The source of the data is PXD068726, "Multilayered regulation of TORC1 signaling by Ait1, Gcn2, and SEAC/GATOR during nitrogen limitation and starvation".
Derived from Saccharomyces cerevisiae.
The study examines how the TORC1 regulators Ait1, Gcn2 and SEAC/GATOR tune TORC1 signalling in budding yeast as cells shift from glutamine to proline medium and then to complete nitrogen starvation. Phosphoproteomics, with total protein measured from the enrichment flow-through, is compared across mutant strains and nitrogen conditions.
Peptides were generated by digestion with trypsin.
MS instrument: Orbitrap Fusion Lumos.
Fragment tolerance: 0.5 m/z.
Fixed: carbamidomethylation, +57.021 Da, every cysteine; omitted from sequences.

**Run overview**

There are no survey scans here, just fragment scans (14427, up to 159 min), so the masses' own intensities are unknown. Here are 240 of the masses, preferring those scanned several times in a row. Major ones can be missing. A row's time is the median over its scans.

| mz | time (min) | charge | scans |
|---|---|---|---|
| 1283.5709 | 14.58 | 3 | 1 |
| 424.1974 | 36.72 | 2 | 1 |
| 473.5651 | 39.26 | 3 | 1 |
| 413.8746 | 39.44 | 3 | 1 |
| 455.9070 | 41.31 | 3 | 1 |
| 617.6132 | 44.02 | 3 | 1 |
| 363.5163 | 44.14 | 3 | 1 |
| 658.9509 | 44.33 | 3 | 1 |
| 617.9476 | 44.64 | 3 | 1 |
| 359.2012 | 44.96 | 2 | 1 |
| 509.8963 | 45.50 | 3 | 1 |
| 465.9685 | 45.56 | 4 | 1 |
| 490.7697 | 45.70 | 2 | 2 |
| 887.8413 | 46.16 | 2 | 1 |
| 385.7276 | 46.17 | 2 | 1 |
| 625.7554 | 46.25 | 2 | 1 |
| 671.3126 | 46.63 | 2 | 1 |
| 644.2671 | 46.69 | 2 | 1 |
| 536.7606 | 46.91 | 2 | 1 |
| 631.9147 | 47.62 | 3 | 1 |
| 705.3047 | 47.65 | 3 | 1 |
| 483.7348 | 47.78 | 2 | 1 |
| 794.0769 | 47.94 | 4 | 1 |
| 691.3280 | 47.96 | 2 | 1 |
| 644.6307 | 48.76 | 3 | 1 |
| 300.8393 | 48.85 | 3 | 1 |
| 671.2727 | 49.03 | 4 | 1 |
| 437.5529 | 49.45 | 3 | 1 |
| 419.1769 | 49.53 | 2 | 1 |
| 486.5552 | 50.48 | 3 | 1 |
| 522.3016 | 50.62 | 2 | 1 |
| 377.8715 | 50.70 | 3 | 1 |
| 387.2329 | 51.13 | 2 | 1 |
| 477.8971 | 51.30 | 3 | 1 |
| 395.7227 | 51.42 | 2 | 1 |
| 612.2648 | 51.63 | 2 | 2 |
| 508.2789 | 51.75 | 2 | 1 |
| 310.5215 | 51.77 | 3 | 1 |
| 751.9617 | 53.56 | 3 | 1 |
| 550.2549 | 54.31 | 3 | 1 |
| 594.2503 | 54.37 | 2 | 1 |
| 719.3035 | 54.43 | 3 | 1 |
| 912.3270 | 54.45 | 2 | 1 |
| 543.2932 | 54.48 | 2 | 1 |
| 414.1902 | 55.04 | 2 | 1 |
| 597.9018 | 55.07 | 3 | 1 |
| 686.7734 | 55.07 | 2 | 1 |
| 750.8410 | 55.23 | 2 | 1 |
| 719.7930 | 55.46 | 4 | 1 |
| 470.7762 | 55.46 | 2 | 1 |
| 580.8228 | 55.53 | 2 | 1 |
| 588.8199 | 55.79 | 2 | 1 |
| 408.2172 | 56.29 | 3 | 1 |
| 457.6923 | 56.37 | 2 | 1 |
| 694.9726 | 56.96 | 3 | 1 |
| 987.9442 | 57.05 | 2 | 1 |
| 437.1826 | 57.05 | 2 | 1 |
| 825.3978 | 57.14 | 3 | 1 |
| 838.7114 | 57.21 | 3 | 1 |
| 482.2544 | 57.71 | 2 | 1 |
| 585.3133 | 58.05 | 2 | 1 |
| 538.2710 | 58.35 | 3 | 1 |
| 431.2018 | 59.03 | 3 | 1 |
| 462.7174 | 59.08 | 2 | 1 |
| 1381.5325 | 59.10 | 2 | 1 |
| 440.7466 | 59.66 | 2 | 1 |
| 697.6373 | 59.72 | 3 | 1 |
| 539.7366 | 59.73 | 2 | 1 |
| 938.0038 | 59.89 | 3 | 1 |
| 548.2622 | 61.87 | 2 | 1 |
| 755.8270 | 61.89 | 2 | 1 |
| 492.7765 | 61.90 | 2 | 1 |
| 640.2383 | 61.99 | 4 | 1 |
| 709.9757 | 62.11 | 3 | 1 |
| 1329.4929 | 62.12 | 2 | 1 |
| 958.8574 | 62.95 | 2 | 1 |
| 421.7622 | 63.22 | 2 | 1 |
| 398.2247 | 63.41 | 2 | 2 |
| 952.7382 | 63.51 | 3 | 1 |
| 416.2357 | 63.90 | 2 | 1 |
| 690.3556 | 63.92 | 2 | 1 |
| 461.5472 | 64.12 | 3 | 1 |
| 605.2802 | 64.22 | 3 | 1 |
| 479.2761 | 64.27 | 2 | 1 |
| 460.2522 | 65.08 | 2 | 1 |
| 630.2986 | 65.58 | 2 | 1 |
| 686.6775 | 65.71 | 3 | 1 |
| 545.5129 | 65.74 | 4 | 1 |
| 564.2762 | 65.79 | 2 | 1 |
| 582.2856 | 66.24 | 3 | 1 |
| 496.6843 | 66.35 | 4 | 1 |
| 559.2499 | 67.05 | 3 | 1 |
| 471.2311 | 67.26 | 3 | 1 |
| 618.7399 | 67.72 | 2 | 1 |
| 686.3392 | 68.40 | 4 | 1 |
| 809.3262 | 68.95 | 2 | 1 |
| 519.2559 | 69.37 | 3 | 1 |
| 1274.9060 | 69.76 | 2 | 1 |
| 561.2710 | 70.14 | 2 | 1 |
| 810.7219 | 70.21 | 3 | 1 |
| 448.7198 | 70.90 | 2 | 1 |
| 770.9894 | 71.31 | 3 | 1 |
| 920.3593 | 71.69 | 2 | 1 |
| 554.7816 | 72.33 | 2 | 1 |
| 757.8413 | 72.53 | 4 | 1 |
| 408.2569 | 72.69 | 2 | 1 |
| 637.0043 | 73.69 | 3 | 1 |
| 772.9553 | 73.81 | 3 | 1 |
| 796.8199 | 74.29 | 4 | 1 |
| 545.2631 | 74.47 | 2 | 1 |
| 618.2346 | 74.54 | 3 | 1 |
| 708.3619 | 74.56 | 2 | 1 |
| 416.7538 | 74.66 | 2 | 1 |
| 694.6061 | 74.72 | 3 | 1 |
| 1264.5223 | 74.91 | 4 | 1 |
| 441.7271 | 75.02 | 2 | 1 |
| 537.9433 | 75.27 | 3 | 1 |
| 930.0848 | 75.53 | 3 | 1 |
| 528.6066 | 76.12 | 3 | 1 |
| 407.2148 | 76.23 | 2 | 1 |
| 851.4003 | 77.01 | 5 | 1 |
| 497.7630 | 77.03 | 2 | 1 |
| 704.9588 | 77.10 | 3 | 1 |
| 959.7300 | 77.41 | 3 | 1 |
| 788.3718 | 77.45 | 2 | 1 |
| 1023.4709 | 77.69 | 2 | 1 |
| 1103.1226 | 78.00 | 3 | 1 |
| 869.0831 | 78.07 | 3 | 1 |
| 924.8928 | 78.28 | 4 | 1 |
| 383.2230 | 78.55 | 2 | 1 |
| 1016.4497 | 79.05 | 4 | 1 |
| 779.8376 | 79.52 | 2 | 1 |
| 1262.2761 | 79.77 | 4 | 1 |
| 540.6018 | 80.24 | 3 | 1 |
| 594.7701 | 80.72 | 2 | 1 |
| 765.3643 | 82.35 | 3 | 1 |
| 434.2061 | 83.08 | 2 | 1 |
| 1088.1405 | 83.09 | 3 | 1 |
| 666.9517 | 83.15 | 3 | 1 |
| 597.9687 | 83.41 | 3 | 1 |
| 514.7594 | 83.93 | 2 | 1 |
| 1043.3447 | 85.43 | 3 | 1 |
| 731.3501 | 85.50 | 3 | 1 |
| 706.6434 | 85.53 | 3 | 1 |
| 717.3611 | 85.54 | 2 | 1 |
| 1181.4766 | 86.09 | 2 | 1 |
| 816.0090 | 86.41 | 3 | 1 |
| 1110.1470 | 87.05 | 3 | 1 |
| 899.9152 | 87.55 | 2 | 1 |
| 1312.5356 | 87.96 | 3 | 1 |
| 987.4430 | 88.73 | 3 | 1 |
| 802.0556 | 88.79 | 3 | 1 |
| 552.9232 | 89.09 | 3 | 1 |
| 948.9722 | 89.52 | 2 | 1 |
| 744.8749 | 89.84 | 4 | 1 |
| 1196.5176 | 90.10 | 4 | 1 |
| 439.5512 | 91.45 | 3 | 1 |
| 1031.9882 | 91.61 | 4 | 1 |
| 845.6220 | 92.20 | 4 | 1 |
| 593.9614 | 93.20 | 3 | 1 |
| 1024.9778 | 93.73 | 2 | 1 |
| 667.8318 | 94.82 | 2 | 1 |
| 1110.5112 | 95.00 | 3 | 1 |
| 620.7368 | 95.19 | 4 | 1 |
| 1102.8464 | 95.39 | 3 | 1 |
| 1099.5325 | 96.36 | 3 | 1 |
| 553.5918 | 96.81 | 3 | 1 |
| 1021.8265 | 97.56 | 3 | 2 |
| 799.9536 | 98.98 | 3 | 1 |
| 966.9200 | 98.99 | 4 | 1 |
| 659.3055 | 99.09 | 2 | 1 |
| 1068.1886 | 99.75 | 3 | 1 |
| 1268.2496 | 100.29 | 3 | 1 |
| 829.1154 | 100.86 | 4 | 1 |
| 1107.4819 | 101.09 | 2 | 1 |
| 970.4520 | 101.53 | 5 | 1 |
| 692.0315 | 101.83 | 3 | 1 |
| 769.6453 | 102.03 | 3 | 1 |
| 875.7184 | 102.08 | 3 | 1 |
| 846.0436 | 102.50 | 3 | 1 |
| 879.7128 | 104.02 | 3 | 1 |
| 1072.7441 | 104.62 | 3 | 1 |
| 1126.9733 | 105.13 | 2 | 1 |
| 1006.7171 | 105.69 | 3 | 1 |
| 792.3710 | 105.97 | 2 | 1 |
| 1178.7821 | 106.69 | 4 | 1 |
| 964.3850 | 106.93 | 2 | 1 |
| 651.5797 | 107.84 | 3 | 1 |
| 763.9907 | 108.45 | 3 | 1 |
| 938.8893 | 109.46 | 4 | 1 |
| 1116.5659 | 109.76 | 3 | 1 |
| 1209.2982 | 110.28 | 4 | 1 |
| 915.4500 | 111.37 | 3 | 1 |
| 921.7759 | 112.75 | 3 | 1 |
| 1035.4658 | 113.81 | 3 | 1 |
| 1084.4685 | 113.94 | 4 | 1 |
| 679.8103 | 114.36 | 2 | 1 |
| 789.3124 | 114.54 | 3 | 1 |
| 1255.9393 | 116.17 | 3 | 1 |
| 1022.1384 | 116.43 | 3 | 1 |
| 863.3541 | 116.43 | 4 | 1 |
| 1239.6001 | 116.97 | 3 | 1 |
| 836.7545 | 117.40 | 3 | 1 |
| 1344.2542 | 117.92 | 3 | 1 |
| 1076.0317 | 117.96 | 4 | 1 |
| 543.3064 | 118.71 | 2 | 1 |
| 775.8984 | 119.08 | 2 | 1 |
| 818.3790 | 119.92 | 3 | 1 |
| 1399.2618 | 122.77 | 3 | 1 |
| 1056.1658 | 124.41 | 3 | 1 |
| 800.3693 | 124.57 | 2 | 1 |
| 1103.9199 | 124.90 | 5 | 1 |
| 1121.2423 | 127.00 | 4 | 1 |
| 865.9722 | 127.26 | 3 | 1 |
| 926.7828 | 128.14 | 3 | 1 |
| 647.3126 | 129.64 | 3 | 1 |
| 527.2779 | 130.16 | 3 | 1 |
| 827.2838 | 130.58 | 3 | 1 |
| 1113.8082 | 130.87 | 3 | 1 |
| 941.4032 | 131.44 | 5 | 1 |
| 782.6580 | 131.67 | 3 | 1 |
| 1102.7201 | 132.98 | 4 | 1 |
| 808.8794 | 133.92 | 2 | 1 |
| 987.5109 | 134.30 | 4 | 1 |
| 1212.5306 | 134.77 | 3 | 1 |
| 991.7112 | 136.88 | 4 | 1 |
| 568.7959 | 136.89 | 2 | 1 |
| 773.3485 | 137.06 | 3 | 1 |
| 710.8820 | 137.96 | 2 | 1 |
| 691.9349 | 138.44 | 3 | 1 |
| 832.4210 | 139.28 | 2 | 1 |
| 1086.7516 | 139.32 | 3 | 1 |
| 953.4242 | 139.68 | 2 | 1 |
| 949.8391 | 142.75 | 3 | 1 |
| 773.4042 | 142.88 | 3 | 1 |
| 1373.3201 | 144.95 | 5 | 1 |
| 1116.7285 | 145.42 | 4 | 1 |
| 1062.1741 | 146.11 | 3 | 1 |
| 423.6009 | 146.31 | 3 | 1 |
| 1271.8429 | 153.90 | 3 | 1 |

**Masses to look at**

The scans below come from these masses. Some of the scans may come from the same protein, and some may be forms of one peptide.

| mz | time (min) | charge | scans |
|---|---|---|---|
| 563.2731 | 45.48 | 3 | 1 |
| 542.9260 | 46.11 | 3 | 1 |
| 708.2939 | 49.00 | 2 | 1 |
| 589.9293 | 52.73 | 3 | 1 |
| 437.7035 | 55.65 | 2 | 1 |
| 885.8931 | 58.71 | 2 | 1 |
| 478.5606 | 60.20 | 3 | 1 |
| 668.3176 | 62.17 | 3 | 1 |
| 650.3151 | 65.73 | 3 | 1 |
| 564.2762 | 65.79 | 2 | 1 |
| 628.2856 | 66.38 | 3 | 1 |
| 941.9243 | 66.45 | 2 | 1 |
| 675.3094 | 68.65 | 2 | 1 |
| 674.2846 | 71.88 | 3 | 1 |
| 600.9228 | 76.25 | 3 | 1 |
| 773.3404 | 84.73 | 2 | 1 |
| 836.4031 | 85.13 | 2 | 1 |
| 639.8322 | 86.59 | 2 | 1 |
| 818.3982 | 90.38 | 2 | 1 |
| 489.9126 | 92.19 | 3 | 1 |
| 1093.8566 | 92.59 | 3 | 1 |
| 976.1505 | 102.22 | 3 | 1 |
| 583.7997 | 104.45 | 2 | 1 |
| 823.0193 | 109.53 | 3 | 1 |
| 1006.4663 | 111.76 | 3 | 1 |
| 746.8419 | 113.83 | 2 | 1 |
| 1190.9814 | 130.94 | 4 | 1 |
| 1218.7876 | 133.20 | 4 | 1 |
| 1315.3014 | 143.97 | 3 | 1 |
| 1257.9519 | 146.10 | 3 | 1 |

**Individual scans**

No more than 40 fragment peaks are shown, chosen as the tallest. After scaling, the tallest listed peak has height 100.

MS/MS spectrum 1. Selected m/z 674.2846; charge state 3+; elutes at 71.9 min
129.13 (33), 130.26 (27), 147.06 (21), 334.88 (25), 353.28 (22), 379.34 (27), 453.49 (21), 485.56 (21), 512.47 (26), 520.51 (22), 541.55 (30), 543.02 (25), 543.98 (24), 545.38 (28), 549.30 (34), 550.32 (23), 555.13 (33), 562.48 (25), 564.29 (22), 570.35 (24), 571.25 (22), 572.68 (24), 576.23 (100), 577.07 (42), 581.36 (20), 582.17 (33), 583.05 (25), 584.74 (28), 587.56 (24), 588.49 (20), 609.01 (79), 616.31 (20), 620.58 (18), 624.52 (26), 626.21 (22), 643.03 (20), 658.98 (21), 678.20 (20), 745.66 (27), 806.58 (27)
Identified fragments: -
Putative peptide: not identified

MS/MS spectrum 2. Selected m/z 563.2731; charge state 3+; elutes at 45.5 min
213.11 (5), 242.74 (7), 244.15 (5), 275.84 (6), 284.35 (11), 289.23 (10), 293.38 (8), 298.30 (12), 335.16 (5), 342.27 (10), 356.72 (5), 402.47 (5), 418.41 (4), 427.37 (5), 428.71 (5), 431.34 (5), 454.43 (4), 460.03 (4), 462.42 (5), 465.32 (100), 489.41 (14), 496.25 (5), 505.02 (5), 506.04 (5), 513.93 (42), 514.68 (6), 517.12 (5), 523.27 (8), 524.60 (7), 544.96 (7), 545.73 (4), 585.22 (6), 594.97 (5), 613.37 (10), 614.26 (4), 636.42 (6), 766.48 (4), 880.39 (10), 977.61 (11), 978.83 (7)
Identified fragments:
m/z 335.16: y3
m/z 462.42: b8^2+
m/z 489.41: y9^2+
m/z 523.27: y5
m/z 613.37: b6-98
m/z 614.26: b6-98 isotope
m/z 636.42: y6
m/z 766.48: y14^2+
m/z 880.39: y8
m/z 977.61: y9
Putative peptide: RKS(+79.97)STAPDEISTSTK [low, 40%]; or RKSS(+79.97)TAPDEISTSTK [very low, 35%]; or RKSST(+79.97)APDEISTSTK [very low, 20%]
From: Polyphosphatidylinositol phosphatase INP52 (INP52, P50942)

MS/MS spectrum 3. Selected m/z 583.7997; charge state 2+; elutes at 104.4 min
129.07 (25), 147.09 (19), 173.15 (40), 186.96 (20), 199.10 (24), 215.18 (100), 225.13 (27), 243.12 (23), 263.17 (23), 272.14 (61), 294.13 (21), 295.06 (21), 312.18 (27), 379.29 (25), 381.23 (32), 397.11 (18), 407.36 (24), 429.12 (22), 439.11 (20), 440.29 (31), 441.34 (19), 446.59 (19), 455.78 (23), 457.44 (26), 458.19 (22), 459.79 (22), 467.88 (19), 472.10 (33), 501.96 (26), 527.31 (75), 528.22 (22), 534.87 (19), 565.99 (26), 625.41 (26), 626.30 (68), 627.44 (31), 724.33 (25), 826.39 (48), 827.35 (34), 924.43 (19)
Identified fragments:
m/z 215.18: a2
m/z 225.13: b2-18
m/z 243.12: b2
m/z 272.14: y2
m/z 312.18: b3-18
m/z 439.11: y3
m/z 440.29: y4-98
m/z 527.31: y5-98
m/z 528.22: y5-98 isotope
m/z 534.87: precursor-98^2+
m/z 625.41: y5
m/z 626.30: y6-98
m/z 627.44: y6-98 isotope
m/z 724.33: y6
m/z 826.39: y8-98
m/z 924.43: y8
Putative peptide: EISIVSVS(+79.97)PR [fairly high, 95%]
From: Polyphosphatidylinositol phosphatase INP52 (INP52, P50942)

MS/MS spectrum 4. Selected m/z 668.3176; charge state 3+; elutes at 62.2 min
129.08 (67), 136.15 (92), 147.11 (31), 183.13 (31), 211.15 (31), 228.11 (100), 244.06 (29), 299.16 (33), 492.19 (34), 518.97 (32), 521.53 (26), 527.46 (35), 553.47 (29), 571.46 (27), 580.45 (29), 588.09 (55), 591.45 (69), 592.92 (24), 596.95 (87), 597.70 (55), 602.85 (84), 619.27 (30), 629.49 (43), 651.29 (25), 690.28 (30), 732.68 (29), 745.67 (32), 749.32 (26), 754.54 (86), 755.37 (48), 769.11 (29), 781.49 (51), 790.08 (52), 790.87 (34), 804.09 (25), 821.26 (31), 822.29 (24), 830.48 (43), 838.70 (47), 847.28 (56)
Identified fragments: -
Putative peptide: no confident match

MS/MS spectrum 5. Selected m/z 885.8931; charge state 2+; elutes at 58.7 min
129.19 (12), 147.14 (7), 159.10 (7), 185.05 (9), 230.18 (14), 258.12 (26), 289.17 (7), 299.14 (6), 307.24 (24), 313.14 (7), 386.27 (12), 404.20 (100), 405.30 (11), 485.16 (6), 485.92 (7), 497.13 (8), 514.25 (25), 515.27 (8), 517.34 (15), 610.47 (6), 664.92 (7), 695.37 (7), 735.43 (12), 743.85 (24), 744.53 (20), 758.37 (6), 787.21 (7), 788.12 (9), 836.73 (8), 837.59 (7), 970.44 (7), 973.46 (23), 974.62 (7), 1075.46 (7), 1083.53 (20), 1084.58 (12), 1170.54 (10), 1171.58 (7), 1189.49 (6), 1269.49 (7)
Identified fragments:
m/z 129.19: y1-18
m/z 147.14: y1
m/z 159.10: a2
m/z 289.17: y2-18
m/z 307.24: y2
m/z 386.27: y3-18
m/z 404.20: y3
m/z 405.30: y3 isotope
m/z 485.16: b5
m/z 514.25: b10-98^2+
m/z 517.34: y4
m/z 695.37: y12-98^2+
m/z 735.43: y12-18^2+
m/z 743.85: y13-98^2+
m/z 744.53: y12^2+
m/z 758.37: y6-17
m/z 973.46: y8-98
m/z 974.62: y8-98 isotope
Putative peptide: VSPSNSKS(+79.97)EEELPCK [medium, 70%]; or VSPSNS(+79.97)KSEEELPCK [very low, 20%]; or VSPS(+79.97)NSKSEEELPCK [very low, 10%]
From: Polyphosphatidylinositol phosphatase INP52 (INP52, P50942)

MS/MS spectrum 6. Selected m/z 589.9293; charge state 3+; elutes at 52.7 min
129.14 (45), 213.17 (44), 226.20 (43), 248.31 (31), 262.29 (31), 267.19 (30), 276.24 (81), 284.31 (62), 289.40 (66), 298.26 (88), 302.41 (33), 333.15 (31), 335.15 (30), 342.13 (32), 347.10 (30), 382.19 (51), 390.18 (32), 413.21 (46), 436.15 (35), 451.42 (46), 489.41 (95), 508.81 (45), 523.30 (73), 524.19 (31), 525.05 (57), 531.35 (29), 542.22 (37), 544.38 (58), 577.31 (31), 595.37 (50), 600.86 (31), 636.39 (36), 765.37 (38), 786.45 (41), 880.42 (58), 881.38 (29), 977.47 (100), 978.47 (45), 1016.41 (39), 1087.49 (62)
Identified fragments:
m/z 129.14: a1 or y1-18
m/z 248.31: y2
m/z 262.29: y5^2+
m/z 267.19: b2-18
m/z 335.15: y3
m/z 436.15: y4
m/z 489.41: y9^2+
m/z 523.30: y5
m/z 524.19: y5 isotope
m/z 525.05: y10^2+
m/z 636.39: y6
m/z 765.37: y7
m/z 880.42: y8
m/z 881.38: y8 isotope
m/z 977.47: y9
m/z 978.47: y9 isotope
Putative peptide: RKS(+79.97)S(+79.97)TAPDEISTSTK [low, 40%]; or RKSS(+79.97)T(+79.97)APDEISTSTK [very low, 30%]; or RKS(+79.97)ST(+79.97)APDEISTSTK [very low, 25%]
From: Polyphosphatidylinositol phosphatase INP52 (INP52, P50942)

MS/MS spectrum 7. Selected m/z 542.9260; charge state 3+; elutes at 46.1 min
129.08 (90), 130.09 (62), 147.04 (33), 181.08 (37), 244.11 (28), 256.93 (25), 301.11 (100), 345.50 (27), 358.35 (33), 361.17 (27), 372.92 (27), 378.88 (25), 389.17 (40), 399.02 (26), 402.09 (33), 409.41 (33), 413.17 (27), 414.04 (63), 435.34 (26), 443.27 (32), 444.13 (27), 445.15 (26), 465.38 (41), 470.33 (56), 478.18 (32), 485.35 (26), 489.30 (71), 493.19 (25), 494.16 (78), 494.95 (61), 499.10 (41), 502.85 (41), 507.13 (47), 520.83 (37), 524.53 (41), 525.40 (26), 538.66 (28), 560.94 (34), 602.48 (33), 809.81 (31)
Identified fragments:
m/z 129.08: y1-18
m/z 147.04: y1
m/z 358.35: b3
m/z 372.92: b7^2+
m/z 402.09: y3
m/z 489.30: y4
m/z 520.83: b10-98^2+
m/z 602.48: y5
Putative peptide: KNDSPDSNS(+79.97)ISVRK [low, 45%]; or KNDSPDS(+79.97)NSISVRK [low, 45%]; or KNDS(+79.97)PDSNSISVRK [very low, 5%]
From: Protein TRI1 (TRI1, Q05024)

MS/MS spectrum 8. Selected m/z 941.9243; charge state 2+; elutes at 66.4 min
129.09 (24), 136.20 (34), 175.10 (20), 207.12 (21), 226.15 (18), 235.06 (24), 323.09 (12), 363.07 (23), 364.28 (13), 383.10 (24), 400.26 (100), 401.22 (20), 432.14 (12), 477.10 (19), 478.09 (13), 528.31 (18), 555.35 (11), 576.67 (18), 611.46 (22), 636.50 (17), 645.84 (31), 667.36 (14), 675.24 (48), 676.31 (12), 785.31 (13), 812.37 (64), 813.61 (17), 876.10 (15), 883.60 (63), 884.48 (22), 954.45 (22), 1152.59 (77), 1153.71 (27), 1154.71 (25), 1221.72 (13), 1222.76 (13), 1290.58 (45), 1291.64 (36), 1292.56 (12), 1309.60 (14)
Identified fragments:
m/z 175.10: y1
m/z 207.12: a2
m/z 235.06: b2
m/z 363.07: b3
m/z 383.10: y3-17
m/z 400.26: y3
m/z 401.22: y3 isotope
m/z 477.10: b4
m/z 528.31: y4
m/z 576.67: y10^2+
m/z 611.46: y11-98^2+
m/z 675.24: y5
m/z 676.31: y5 isotope
m/z 812.37: y6
m/z 883.60: y7
m/z 884.48: y7 isotope
m/z 954.45: y8
m/z 1152.59: y10
m/z 1153.71: y10 isotope
m/z 1221.72: y11-98
Putative peptide: YAQNSS(+79.97)PTAAHFQPQR [fairly high, 95%]
From: Serine/threonine-protein kinase CLA4 (CLA4, P48562)

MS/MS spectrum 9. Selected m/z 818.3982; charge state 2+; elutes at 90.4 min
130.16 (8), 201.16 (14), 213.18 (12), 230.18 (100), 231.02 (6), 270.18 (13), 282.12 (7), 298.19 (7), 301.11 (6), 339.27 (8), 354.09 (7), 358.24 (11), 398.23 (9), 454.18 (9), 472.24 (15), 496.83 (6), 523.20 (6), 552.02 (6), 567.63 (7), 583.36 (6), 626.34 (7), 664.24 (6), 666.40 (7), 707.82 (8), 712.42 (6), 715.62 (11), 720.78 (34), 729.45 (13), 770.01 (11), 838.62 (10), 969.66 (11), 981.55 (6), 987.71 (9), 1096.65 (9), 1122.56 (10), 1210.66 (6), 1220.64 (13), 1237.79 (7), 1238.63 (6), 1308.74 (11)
Identified fragments:
m/z 201.16: a2
m/z 213.18: y2-17
m/z 230.18: y2
m/z 301.11: y3
m/z 398.23: y4
m/z 626.34: y11^2+
m/z 1220.64: b11-18
m/z 1237.79: b12-98
m/z 1308.74: b13-98 or y12
Putative peptide: DIVGQTSRTVT(+79.97)PAPN [very low, 35%]; or DIVGQTSRT(+79.97)VTPAPN [very low, 25%]; or DIVGQTS(+79.97)RTVTPAPN [very low, 20%]; or DIVGQT(+79.97)SRTVTPAPN [very low, 10%]
From: Imitation switch two complex protein 1 (ITC1, P53125)

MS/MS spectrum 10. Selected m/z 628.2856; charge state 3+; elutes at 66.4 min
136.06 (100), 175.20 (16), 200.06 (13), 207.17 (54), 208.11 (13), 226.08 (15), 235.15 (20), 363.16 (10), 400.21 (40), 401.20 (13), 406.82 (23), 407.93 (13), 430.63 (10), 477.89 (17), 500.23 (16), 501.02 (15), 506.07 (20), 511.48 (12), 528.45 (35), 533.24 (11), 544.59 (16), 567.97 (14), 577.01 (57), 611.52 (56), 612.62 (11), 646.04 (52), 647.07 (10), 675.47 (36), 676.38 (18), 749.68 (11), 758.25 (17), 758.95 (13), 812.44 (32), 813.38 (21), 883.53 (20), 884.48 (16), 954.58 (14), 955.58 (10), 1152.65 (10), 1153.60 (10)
The same neutral mass as scan 8, at another charge and at about the same time. Shared peaks include scan 8's y1, y3, y5, y6, y7, y8, y10 and y10^2+.
Identified fragments:
m/z 136.06: imm(Y)
m/z 175.20: y1
m/z 207.17: a2
m/z 235.15: b2
m/z 363.16: b3
m/z 400.21: y3
m/z 401.20: y3 isotope
m/z 406.82: y6^2+
m/z 477.89: y8^2+
m/z 528.45: y4 or y9^2+
m/z 567.97: y10-18^2+ or y15-18^3+
m/z 577.01: y10^2+
m/z 611.52: y11-98^2+
m/z 675.47: y5
m/z 676.38: y5 isotope
m/z 812.44: y6
m/z 813.38: y6 isotope
m/z 883.53: y7
m/z 954.58: y8
m/z 955.58: y8 isotope
m/z 1152.65: y10
Putative peptide: YAQNSS(+79.97)PTAAHFQPQR [fairly high, 90%]; or YAQNS(+79.97)SPTAAHFQPQR [very low, 5%]
From: Serine/threonine-protein kinase CLA4 (CLA4, P48562)

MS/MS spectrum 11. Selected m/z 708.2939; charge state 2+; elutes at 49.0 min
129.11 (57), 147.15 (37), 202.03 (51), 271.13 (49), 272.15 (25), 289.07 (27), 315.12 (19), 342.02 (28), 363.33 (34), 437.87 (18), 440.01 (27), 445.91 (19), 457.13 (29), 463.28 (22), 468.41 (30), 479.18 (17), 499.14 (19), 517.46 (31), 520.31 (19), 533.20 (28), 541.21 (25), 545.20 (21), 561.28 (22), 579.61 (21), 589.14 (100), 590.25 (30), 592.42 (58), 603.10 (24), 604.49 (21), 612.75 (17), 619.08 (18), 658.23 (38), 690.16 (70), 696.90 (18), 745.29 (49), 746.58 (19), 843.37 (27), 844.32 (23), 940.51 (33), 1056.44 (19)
Identified fragments:
m/z 129.11: y1-18
m/z 147.15: y1
m/z 202.03: b2
m/z 271.13: b3-18
m/z 289.07: b3
m/z 342.02: b4-18
m/z 363.33: y3
m/z 457.13: b5-17
m/z 589.14: y5
m/z 590.25: y5 isotope
m/z 658.23: y6-98
m/z 745.29: y7-98
m/z 843.37: y7
m/z 1056.44: y9
Putative peptide: SNSANVSS(+79.97)PESEK [fairly high, 90%]; or SNSANVS(+79.97)SPESEK [very low, 5%]
From: Imitation switch two complex protein 1 (ITC1, P53125)

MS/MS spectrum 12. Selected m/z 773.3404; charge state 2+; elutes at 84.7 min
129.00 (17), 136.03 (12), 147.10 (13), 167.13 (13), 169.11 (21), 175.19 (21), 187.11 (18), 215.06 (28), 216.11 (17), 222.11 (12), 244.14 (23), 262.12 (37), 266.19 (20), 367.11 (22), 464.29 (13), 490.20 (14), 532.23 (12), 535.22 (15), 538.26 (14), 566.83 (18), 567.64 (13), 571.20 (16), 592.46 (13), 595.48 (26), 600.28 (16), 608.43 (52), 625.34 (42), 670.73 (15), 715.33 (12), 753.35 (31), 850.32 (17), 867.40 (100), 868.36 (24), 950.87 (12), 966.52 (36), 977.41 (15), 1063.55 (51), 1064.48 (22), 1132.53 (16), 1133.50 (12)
Identified fragments:
m/z 175.19: y1
m/z 187.11: a2
m/z 215.06: b2
m/z 244.14: y2-18
m/z 262.12: y2
m/z 532.23: y9^2+
m/z 538.26: y4
m/z 566.83: y10-98^2+
m/z 625.34: y5
m/z 753.35: y6
m/z 867.40: y7
m/z 868.36: y7 isotope
m/z 966.52: y8
m/z 1063.55: y9
m/z 1064.48: y9 isotope
m/z 1132.53: y10-98
m/z 1133.50: y10-98 isotope
Putative peptide: VDTS(+79.97)PVNQSFESR [fairly high, 95%]
From: Factor interacting with REF2 (FIR1, P40020)

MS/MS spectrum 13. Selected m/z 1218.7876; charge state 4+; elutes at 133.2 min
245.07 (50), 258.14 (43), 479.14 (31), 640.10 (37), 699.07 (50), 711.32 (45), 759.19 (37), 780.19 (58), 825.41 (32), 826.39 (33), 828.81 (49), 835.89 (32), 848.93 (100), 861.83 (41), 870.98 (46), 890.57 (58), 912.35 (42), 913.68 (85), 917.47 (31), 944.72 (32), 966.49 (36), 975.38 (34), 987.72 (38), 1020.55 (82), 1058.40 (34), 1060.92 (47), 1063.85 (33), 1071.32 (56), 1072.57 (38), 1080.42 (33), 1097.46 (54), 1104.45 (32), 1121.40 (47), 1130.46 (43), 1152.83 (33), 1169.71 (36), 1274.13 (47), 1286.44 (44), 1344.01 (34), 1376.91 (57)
Identified fragments: -
Putative peptide: unknown

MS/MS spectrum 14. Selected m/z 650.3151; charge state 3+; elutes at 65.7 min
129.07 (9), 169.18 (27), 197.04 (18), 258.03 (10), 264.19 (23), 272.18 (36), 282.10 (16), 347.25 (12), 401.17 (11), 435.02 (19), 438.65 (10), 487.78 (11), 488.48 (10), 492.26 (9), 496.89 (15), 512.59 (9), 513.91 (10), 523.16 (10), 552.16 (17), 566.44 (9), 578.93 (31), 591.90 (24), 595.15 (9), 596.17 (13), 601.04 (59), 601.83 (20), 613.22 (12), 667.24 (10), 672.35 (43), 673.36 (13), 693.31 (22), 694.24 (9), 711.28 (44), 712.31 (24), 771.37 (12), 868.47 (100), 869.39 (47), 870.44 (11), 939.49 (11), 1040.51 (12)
Identified fragments:
m/z 129.07: a1
m/z 258.03: b2
m/z 272.18: y2
m/z 401.17: y3
m/z 435.02: y8^2+
m/z 492.26: b10-98^2+
m/z 496.89: b9-18^2+
m/z 613.22: b6-98
m/z 672.35: y6
m/z 673.36: y6 isotope
m/z 693.31: b6-18
m/z 711.28: b6
m/z 712.31: b6 isotope
m/z 771.37: y7
m/z 868.47: y8
m/z 869.39: y8 isotope
m/z 939.49: y9
m/z 1040.51: y10
Putative peptide: RTS(+79.97)GTQPTTAPVAAEEPR [medium, 65%]; or RT(+79.97)SGTQPTTAPVAAEEPR [very low, 20%]; or RTSGT(+79.97)QPTTAPVAAEEPR [very low, 15%]
From: Glucose transport transcription regulator RGT1 (RGT1, P32862)

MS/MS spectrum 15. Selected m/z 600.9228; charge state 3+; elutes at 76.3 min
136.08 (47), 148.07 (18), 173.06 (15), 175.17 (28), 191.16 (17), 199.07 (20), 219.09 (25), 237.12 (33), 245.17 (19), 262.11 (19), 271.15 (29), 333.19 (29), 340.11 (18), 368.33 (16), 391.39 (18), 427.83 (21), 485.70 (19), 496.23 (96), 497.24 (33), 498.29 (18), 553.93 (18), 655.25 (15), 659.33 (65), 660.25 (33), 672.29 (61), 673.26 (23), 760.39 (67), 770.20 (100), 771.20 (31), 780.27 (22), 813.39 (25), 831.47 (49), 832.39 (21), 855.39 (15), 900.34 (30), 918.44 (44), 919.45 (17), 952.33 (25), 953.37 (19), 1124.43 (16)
Identified fragments:
m/z 136.08: imm(Y)
m/z 175.17: y1
m/z 199.07: b4-98^2+
m/z 245.17: y2-17
m/z 262.11: y2
m/z 271.15: b2
m/z 333.19: y3
m/z 340.11: b3-98
m/z 485.70: b8^2+
m/z 496.23: y4
m/z 497.24: y4 isotope
m/z 655.25: b5
m/z 659.33: y5
m/z 660.25: y5 isotope
m/z 672.29: b6-98
m/z 673.26: b6-98 isotope
m/z 760.39: y6
m/z 770.20: b6
m/z 771.20: b6 isotope
m/z 813.39: y7-18
m/z 831.47: y7
m/z 832.39: y7 isotope
m/z 918.44: y8
m/z 919.45: y8 isotope
m/z 952.33: b8-18
m/z 953.37: b8-18 isotope
m/z 1124.43: b10-18
Putative peptide: RNS(+79.97)GCDLSATYYASR [high, 99%]
From: WD repeat-containing protein YPL247C (YPL247C, Q12523)

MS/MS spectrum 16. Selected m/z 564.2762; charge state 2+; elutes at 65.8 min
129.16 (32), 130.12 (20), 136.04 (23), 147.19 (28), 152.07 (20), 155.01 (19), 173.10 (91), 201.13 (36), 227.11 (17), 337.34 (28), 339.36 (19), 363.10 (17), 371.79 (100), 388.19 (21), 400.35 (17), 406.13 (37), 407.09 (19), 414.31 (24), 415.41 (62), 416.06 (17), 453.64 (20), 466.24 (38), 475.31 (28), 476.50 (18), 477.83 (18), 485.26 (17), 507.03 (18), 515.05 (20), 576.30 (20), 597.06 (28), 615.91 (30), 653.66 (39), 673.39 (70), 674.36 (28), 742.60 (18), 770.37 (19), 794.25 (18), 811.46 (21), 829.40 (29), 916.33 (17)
Identified fragments:
m/z 129.16: y1-18
m/z 147.19: y1
m/z 173.10: a2
m/z 201.13: b2
m/z 337.34: y6^2+
m/z 371.79: y7-98^2+
m/z 388.19: y3
m/z 415.41: y8-98^2+
m/z 475.31: y4
m/z 576.30: y5
m/z 673.39: y6
m/z 674.36: y6 isotope
m/z 770.37: b8-98
m/z 829.40: y8-98
Putative peptide: LSSS(+79.97)PTSQIK [fairly high, 90%]; or LSS(+79.97)SPTSQIK [very low, 10%]
From: Uncharacterized protein YOR019W (YOR019W, Q99248)

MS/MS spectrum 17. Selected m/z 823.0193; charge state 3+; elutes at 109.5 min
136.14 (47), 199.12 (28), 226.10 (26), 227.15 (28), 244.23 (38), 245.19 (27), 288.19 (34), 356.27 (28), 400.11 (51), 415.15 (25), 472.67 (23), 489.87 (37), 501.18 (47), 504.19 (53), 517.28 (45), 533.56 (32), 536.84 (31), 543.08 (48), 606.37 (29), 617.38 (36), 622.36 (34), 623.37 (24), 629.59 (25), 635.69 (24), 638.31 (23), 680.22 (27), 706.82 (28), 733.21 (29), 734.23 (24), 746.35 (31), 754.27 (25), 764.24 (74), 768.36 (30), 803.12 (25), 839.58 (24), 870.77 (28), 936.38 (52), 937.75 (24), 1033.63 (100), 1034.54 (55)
Identified fragments:
m/z 356.27: b8^2+
m/z 504.19: y4
m/z 517.28: b11-18^2+ or y9^2+
m/z 617.38: y5
m/z 764.24: y6
m/z 803.12: b17-98^2+
m/z 936.38: y8
m/z 1033.63: y9
m/z 1034.54: y9 isotope
Putative peptide: SSFSGASSNEPTNS(+79.97)PGDFLNQSR isolated at M+1 [very low, 25%]; or S(+79.97)SFSGASSNEPTNSPGDFLNQSR isolated at M+1 [very low, 15%]; or SSFS(+79.97)GASSNEPTNSPGDFLNQSR isolated at M+1 [very low, 10%]; or SSFSGAS(+79.97)SNEPTNSPGDFLNQSR isolated at M+1 [very low, 10%]; or something unlisted [low, 40%]
From: IME2-dependent-signaling protein (IDS2, P46958), if the peptide is right

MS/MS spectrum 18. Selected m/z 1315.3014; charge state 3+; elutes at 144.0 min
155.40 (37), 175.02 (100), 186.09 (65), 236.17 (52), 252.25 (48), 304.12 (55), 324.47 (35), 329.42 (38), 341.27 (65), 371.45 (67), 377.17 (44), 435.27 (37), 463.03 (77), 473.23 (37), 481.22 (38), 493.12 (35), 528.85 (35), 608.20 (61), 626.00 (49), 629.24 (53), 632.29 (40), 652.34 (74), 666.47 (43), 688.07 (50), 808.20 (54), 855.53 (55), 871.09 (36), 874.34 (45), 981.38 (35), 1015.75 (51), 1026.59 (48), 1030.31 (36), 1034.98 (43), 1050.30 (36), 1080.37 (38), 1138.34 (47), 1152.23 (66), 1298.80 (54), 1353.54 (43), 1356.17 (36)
Identified fragments: -
Putative peptide: no confident match

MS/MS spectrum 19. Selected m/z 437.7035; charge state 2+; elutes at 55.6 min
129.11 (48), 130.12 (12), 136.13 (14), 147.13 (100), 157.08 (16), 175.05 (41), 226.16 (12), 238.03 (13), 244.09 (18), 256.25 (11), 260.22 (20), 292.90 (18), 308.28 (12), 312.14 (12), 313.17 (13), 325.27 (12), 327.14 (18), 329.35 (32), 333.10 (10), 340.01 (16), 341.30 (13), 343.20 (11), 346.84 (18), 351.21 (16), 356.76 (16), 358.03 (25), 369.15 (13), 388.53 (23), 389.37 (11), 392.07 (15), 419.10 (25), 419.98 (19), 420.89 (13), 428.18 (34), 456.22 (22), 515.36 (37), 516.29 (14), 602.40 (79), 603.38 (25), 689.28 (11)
Identified fragments:
m/z 129.11: y1-18
m/z 147.13: y1 or a2
m/z 157.08: b2-18
m/z 175.05: b2
m/z 244.09: b3-18
m/z 260.22: y2
m/z 515.36: y5-98
m/z 516.29: y5-98 isotope
m/z 602.40: y6-98
m/z 603.38: y6-98 isotope
m/z 689.28: y7-98
Putative peptide: SSSS(+79.97)VSLK [medium, 65%]; or SSS(+79.97)SVSLK [very low, 20%]; or SSSSVS(+79.97)LK [very low, 10%]
From: Glycerol-3-phosphate dehydrogenase [NAD(+)] 1 (GPD1, Q00055)

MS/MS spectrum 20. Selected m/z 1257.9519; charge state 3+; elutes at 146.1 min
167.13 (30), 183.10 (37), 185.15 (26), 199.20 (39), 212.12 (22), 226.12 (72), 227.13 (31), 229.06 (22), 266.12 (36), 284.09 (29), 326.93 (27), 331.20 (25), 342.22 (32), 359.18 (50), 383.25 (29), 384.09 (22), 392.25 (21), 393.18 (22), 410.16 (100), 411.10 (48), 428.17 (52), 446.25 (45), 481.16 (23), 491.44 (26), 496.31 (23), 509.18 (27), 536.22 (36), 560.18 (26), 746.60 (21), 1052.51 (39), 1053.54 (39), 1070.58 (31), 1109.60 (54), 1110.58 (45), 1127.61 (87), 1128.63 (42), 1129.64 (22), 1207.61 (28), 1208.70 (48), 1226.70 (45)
Identified fragments:
m/z 199.20: a2
m/z 342.22: b3
m/z 359.18: y3
m/z 446.25: y4
m/z 1070.58: y11
m/z 1127.61: y12
m/z 1208.70: y13-18
m/z 1226.70: y13
Putative peptide: LIDLDDTSSCVSPLLSGPS(+79.97)PQPSVVGPGGLSNVSPDK [low, 40%]; or LIDLDDTSSCVS(+79.97)PLLSGPSPQPSVVGPGGLSNVSPDK [very low, 20%]; or LIDLDDTSSCVSPLLS(+79.97)GPSPQPSVVGPGGLSNVSPDK [very low, 10%]; or LIDLDDTSSCVSPLLSGPSPQPS(+79.97)VVGPGGLSNVSPDK [very low, 5%]; or something unlisted [very low, 25%]
From: Polyphosphatidylinositol phosphatase INP52 (INP52, P50942), if the peptide is right

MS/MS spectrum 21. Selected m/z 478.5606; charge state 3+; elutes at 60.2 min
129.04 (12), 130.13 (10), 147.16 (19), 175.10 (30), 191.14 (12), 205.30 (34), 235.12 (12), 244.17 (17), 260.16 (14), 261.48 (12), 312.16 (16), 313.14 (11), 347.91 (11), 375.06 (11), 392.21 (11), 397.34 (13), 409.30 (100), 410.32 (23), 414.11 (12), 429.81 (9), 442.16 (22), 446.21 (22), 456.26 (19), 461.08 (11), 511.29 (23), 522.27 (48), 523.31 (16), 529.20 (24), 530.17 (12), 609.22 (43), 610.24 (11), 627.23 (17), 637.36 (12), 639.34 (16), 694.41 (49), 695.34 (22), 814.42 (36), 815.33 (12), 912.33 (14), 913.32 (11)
Identified fragments:
m/z 129.04: a1
m/z 175.10: y1
m/z 205.30: y3^2+
m/z 244.17: b2
m/z 312.16: y2
m/z 347.91: y6^2+
m/z 392.21: y3-17
m/z 409.30: y3
m/z 410.32: y3 isotope
m/z 442.16: b4-98
m/z 446.21: precursor-98^3+
m/z 522.27: y4
m/z 523.31: y4 isotope
m/z 529.20: b5-98
m/z 609.22: b5-18
m/z 627.23: b5
m/z 637.36: y5
m/z 639.34: y11^2+
m/z 694.41: y6
m/z 695.34: y6 isotope
m/z 814.42: b8-98
m/z 815.33: b8-98 isotope
m/z 912.33: b8
Putative peptide: RSS(+79.97)ESIGDLPHR [medium, 80%]; or RS(+79.97)SESIGDLPHR [very low, 10%]; or RSSES(+79.97)IGDLPHR [very low, 5%]
From: Protein STU2 (STU2, P46675)

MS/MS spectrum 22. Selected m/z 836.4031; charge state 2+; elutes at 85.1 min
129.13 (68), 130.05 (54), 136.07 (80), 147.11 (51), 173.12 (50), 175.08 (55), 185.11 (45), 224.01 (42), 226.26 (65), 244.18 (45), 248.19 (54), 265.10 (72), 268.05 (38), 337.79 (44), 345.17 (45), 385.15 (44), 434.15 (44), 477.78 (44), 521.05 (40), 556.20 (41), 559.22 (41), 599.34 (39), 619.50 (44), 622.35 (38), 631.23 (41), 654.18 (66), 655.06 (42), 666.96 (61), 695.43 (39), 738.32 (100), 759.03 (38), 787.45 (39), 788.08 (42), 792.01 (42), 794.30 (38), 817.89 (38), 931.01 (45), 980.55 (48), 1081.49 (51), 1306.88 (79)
Identified fragments:
m/z 129.13: y1-18
m/z 147.11: y1
m/z 185.11: b2
m/z 248.19: y2
m/z 268.05: b3-98
m/z 434.15: y4
m/z 695.43: y14-98^2+
m/z 787.45: precursor-98^2+
m/z 980.55: y10
m/z 1081.49: y11
m/z 1306.88: y13
Putative peptide: SPT(+79.97)PQTSTASLSSVTK [fairly high, 90%]; or S(+79.97)PTPQTSTASLSSVTK [very low, 10%]
From: Polyphosphatidylinositol phosphatase INP53 (INP53, Q12271)

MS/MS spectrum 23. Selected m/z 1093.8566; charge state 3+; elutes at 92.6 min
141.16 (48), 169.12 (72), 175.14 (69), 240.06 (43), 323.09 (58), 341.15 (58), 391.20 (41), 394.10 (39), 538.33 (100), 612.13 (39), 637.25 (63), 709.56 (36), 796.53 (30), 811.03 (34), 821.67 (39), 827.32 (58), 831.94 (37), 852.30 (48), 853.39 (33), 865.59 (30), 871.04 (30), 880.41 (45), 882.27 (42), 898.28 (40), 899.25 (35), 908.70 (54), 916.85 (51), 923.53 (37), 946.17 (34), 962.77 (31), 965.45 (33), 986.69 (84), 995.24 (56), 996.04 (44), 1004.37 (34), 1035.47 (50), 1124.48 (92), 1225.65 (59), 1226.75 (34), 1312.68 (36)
Identified fragments:
m/z 175.14: y1
m/z 391.20: y3
m/z 538.33: y4
m/z 637.25: y5
m/z 852.30: y7
m/z 853.39: y7 isotope
m/z 923.53: y8
m/z 962.77: y18^2+
m/z 1124.48: y10
m/z 1225.65: y11
m/z 1226.75: y11 isotope
m/z 1312.68: y12
Putative peptide: TSNNNNVTAVPAATPANTNNSTSNANTVFSER isolated at M+1 [medium, 80%]; or something unlisted [very low, 20%]
From: SWI/SNF chromatin-remodeling complex subunit SWI1 (SWI1, P09547), if the peptide is right

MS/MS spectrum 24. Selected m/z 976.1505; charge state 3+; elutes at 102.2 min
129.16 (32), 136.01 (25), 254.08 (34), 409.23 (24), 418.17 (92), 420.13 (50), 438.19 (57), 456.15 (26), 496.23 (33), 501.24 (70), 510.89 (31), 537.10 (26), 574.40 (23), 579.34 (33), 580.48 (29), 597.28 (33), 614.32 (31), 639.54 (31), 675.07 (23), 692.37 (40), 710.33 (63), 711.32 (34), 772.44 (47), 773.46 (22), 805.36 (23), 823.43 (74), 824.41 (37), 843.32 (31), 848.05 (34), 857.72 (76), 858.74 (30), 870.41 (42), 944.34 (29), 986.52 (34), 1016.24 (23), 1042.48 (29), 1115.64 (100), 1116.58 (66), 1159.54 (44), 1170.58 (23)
Identified fragments:
m/z 129.16: y1-18
m/z 136.01: imm(Y)
m/z 409.23: b4
m/z 418.17: y4
m/z 496.23: b5
m/z 501.24: y5-98
m/z 537.10: y12-98^2+
m/z 597.28: b6
m/z 614.32: y6-98
m/z 692.37: b7-18
m/z 710.33: b7
m/z 711.32: b7 isotope
m/z 772.44: y8-98
m/z 773.46: y8-98 isotope
m/z 805.36: b8-18
m/z 823.43: b8
m/z 824.41: b8 isotope
m/z 857.72: y18^2+ or y19-98^2+
m/z 870.41: y8
m/z 944.34: y10-98
m/z 986.52: b9
m/z 1042.48: y10
m/z 1115.64: b10
m/z 1116.58: b10 isotope
m/z 1159.54: y13-98
m/z 1170.58: y12
Putative peptide: SLAHSTIIYEPPSSSVSGATAGTIT(+79.97)PSSK [high, 98%]
From: WD repeat-containing protein YPL247C (YPL247C, Q12523)

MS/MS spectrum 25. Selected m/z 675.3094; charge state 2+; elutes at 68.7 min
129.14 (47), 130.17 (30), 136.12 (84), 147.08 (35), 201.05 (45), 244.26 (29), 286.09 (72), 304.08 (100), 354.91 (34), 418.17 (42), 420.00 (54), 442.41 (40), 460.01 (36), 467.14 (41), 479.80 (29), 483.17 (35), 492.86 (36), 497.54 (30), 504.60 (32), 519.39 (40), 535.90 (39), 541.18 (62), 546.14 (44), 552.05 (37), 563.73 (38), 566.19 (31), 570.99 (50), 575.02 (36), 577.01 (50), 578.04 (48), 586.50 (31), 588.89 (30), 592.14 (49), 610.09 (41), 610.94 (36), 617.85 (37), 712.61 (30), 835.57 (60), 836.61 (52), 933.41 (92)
Identified fragments:
m/z 129.14: y1-18
m/z 147.08: y1
m/z 244.26: y2
m/z 286.09: b3-18
m/z 304.08: b3
m/z 610.09: y5
m/z 933.41: y8
Putative peptide: TSDIPPEAQS(+79.97)PK [high, 99%]
From: Factor interacting with REF2 (FIR1, P40020)

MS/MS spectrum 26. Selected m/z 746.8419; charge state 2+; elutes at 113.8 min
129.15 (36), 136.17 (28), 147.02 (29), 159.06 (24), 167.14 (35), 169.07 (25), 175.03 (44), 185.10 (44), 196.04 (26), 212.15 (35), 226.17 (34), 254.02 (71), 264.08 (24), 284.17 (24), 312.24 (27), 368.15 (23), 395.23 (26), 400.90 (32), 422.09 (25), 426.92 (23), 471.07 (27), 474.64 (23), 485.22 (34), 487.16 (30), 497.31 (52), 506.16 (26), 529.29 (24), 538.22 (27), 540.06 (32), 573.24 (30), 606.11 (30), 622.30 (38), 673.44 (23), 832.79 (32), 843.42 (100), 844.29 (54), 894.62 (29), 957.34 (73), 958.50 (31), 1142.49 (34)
Identified fragments:
m/z 136.17: imm(Y)
m/z 167.14: b2-18
m/z 175.03: y1
m/z 185.10: b2
m/z 254.02: b3-98
m/z 422.09: y6^2+
m/z 485.22: y3
m/z 843.42: y6
m/z 844.29: y6 isotope
m/z 957.34: y7
m/z 958.50: y7 isotope
Putative peptide: LAS(+79.97)PSNPNFFYR [fairly high, 90%]; or LASPS(+79.97)NPNFFYR [very low, 5%]
From: M-phase inducer phosphatase (MIH1, P23748)

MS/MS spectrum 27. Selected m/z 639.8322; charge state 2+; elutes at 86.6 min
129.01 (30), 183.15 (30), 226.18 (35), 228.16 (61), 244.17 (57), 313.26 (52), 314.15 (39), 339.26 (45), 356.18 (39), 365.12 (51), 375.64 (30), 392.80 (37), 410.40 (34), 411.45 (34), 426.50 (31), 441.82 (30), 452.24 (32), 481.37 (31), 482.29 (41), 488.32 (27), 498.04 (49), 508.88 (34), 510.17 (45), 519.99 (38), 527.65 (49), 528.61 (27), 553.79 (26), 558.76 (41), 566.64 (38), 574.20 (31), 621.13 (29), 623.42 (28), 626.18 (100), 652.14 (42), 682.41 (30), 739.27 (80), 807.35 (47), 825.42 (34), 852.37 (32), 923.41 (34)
Identified fragments:
m/z 228.16: b2
m/z 244.17: y2
m/z 356.18: b3
m/z 498.04: y4
m/z 626.18: y6
m/z 739.27: y7
m/z 825.42: y9-98
m/z 852.37: y8
m/z 923.41: y9
Putative peptide: INQALLGASS(+79.97)PK [fairly high, 90%]; or INQALLGAS(+79.97)SPK [very low, 5%]
From: Chromatin structure-remodeling complex subunit RSC4 (RSC4, Q02206)

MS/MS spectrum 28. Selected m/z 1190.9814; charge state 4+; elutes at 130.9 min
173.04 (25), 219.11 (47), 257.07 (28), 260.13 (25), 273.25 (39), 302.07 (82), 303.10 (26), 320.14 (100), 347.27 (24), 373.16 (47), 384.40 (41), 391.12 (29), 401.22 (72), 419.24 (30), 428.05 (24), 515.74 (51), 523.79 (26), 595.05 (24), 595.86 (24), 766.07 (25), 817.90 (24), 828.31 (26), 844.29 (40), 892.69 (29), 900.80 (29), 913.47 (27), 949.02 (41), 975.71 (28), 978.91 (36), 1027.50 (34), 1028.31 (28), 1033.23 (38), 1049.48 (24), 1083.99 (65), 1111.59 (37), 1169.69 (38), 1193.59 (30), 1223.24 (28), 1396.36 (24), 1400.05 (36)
Identified fragments: -
Putative peptide: none found

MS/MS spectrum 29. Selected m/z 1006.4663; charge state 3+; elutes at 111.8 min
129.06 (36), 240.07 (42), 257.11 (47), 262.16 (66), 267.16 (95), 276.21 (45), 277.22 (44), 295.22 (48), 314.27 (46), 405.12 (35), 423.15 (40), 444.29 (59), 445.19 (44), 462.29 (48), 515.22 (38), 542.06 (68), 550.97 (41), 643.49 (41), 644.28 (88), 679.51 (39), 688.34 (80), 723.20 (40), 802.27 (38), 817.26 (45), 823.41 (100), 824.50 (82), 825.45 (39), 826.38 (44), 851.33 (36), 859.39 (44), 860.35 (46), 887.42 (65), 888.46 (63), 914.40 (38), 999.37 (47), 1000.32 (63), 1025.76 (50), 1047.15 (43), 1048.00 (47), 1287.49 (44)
Identified fragments:
m/z 129.06: y1-18
m/z 262.16: y2
m/z 267.16: a2
m/z 295.22: b2
m/z 423.15: b3
m/z 462.29: y4
m/z 688.34: y6
m/z 802.27: y7
m/z 823.41: y21^3+
m/z 826.38: y14^2+
Putative peptide: FFQQFEPSEEPTS(+79.97)PTRQVNPESLDK [low, 55%]; or FFQQFEPSEEPT(+79.97)SPTRQVNPESLDK [very low, 15%]; or FFQQFEPSEEPTSPT(+79.97)RQVNPESLDK [very low, 10%]; or FFQQFEPS(+79.97)EEPTSPTRQVNPESLDK [very low, 5%]
From: Factor interacting with REF2 (FIR1, P40020)

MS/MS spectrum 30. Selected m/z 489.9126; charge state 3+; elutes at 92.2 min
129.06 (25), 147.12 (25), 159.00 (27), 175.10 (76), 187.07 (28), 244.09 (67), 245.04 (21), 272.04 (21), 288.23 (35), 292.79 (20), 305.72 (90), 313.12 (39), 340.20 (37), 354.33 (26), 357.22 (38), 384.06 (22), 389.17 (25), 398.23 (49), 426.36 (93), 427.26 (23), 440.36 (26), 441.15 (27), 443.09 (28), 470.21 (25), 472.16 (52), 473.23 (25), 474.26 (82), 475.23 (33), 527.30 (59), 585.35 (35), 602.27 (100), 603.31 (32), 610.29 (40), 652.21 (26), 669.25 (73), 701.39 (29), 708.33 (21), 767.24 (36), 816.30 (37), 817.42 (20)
Identified fragments:
m/z 129.06: a1
m/z 159.00: imm(W)
m/z 175.10: y1
m/z 244.09: b2
m/z 288.23: y2
m/z 313.12: b3-98
m/z 384.06: b6^2+
m/z 474.26: y3
m/z 475.23: y3 isotope
m/z 602.27: y4
m/z 603.31: y4 isotope
m/z 652.21: b5
m/z 701.39: y5
m/z 767.24: b6
m/z 816.30: y6
m/z 817.42: y6 isotope
Putative peptide: RSS(+79.97)IQDVQWIR [medium, 75%]; or RS(+79.97)SIQDVQWIR [very low, 20%]
From: IME2-dependent-signaling protein (IDS2, P46958)

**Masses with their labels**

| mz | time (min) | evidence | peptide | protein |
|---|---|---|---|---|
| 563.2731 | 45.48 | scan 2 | RKS(+79.97)STAPDEISTSTK (site uncertain) | INP52 |
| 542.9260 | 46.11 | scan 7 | KNDSPDSNS(+79.97)ISVRK (site uncertain) | TRI1 |
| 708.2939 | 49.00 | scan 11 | SNSANVSS(+79.97)PESEK (site uncertain) | ITC1 |
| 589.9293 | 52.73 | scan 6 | RKS(+79.97)S(+79.97)TAPDEISTSTK (site uncertain) | INP52 |
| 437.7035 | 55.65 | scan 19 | SSSS(+79.97)VSLK (site uncertain) | GPD1 |
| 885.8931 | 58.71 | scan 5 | VSPSNSKS(+79.97)EEELPCK (site uncertain) | INP52 |
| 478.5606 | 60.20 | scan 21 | RSS(+79.97)ESIGDLPHR (site uncertain) | STU2 |
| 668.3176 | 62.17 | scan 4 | not assigned | - |
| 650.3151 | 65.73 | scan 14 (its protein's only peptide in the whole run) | RTS(+79.97)GTQPTTAPVAAEEPR (site uncertain) | RGT1 (rests on one peptide) |
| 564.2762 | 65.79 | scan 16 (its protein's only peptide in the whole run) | LSSS(+79.97)PTSQIK (site uncertain) | YOR019W (rests on one peptide) |
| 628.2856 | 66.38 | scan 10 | YAQNSS(+79.97)PTAAHFQPQR (site uncertain) | CLA4 |
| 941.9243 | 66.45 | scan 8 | YAQNSS(+79.97)PTAAHFQPQR | CLA4 |
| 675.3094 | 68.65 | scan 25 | TSDIPPEAQS(+79.97)PK | FIR1 |
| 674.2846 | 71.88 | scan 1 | not assigned | - |
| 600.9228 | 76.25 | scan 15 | RNS(+79.97)GCDLSATYYASR | YPL247C |
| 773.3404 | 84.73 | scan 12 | VDTS(+79.97)PVNQSFESR | FIR1 |
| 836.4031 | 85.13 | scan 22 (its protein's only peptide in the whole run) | SPT(+79.97)PQTSTASLSSVTK (site uncertain) | INP53 (rests on one peptide) |
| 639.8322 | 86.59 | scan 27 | INQALLGASS(+79.97)PK (site uncertain) | RSC4 |
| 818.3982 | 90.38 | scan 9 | DIVGQTSRTVT(+79.97)PAPN (site uncertain) | ITC1 |
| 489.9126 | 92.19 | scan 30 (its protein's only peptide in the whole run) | RSS(+79.97)IQDVQWIR (site uncertain) | IDS2 (rests on one peptide) |
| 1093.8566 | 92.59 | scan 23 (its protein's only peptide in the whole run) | TSNNNNVTAVPAATPANTNNSTSNANTVFSER isolated at M+1 (uncertain) | SWI1, if the peptide is right (rests on one peptide) |
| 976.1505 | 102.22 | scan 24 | SLAHSTIIYEPPSSSVSGATAGTIT(+79.97)PSSK | YPL247C |
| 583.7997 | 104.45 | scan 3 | EISIVSVS(+79.97)PR | INP52 |
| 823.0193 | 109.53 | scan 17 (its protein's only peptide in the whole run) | SSFSGASSNEPTNS(+79.97)PGDFLNQSR isolated at M+1 (only a guess) | IDS2, if the peptide is right (rests on one peptide) |
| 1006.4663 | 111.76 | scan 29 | FFQQFEPSEEPTS(+79.97)PTRQVNPESLDK (site uncertain) | FIR1 |
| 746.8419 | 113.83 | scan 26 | LAS(+79.97)PSNPNFFYR (site uncertain) | MIH1 |
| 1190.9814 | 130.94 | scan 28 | not assigned | - |
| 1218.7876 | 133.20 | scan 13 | not assigned | - |
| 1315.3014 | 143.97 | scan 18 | not assigned | - |
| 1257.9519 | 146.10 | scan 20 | LIDLDDTSSCVSPLLSGPS(+79.97)PQPSVVGPGGLSNVSPDK (only a guess) | INP52, if the peptide is right |

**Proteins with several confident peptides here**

- Scans 2, 3, 5 and 6: 3 peptides of Polyphosphatidylinositol phosphatase INP52 (INP52, P50942). These scans cover residues 1009-1018, 1079-1093 and 1141-1155 of its 1183 residues. Scan 20 may belong here too.
- Scans 9 and 11: 2 peptides of Imitation switch two complex protein 1 (ITC1, P53125). These scans cover residues 281-293 and 1250-1264 of its 1264 residues.
- Scans 12, 25 and 29: 3 peptides of Factor interacting with REF2 (FIR1, P40020). These scans cover residues 387-411, 447-459 and 538-549 of its 876 residues.
- Scans 15 and 24: 2 peptides of WD repeat-containing protein YPL247C (YPL247C, Q12523). These scans cover residues 63-77 and 319-347 of its 523 residues.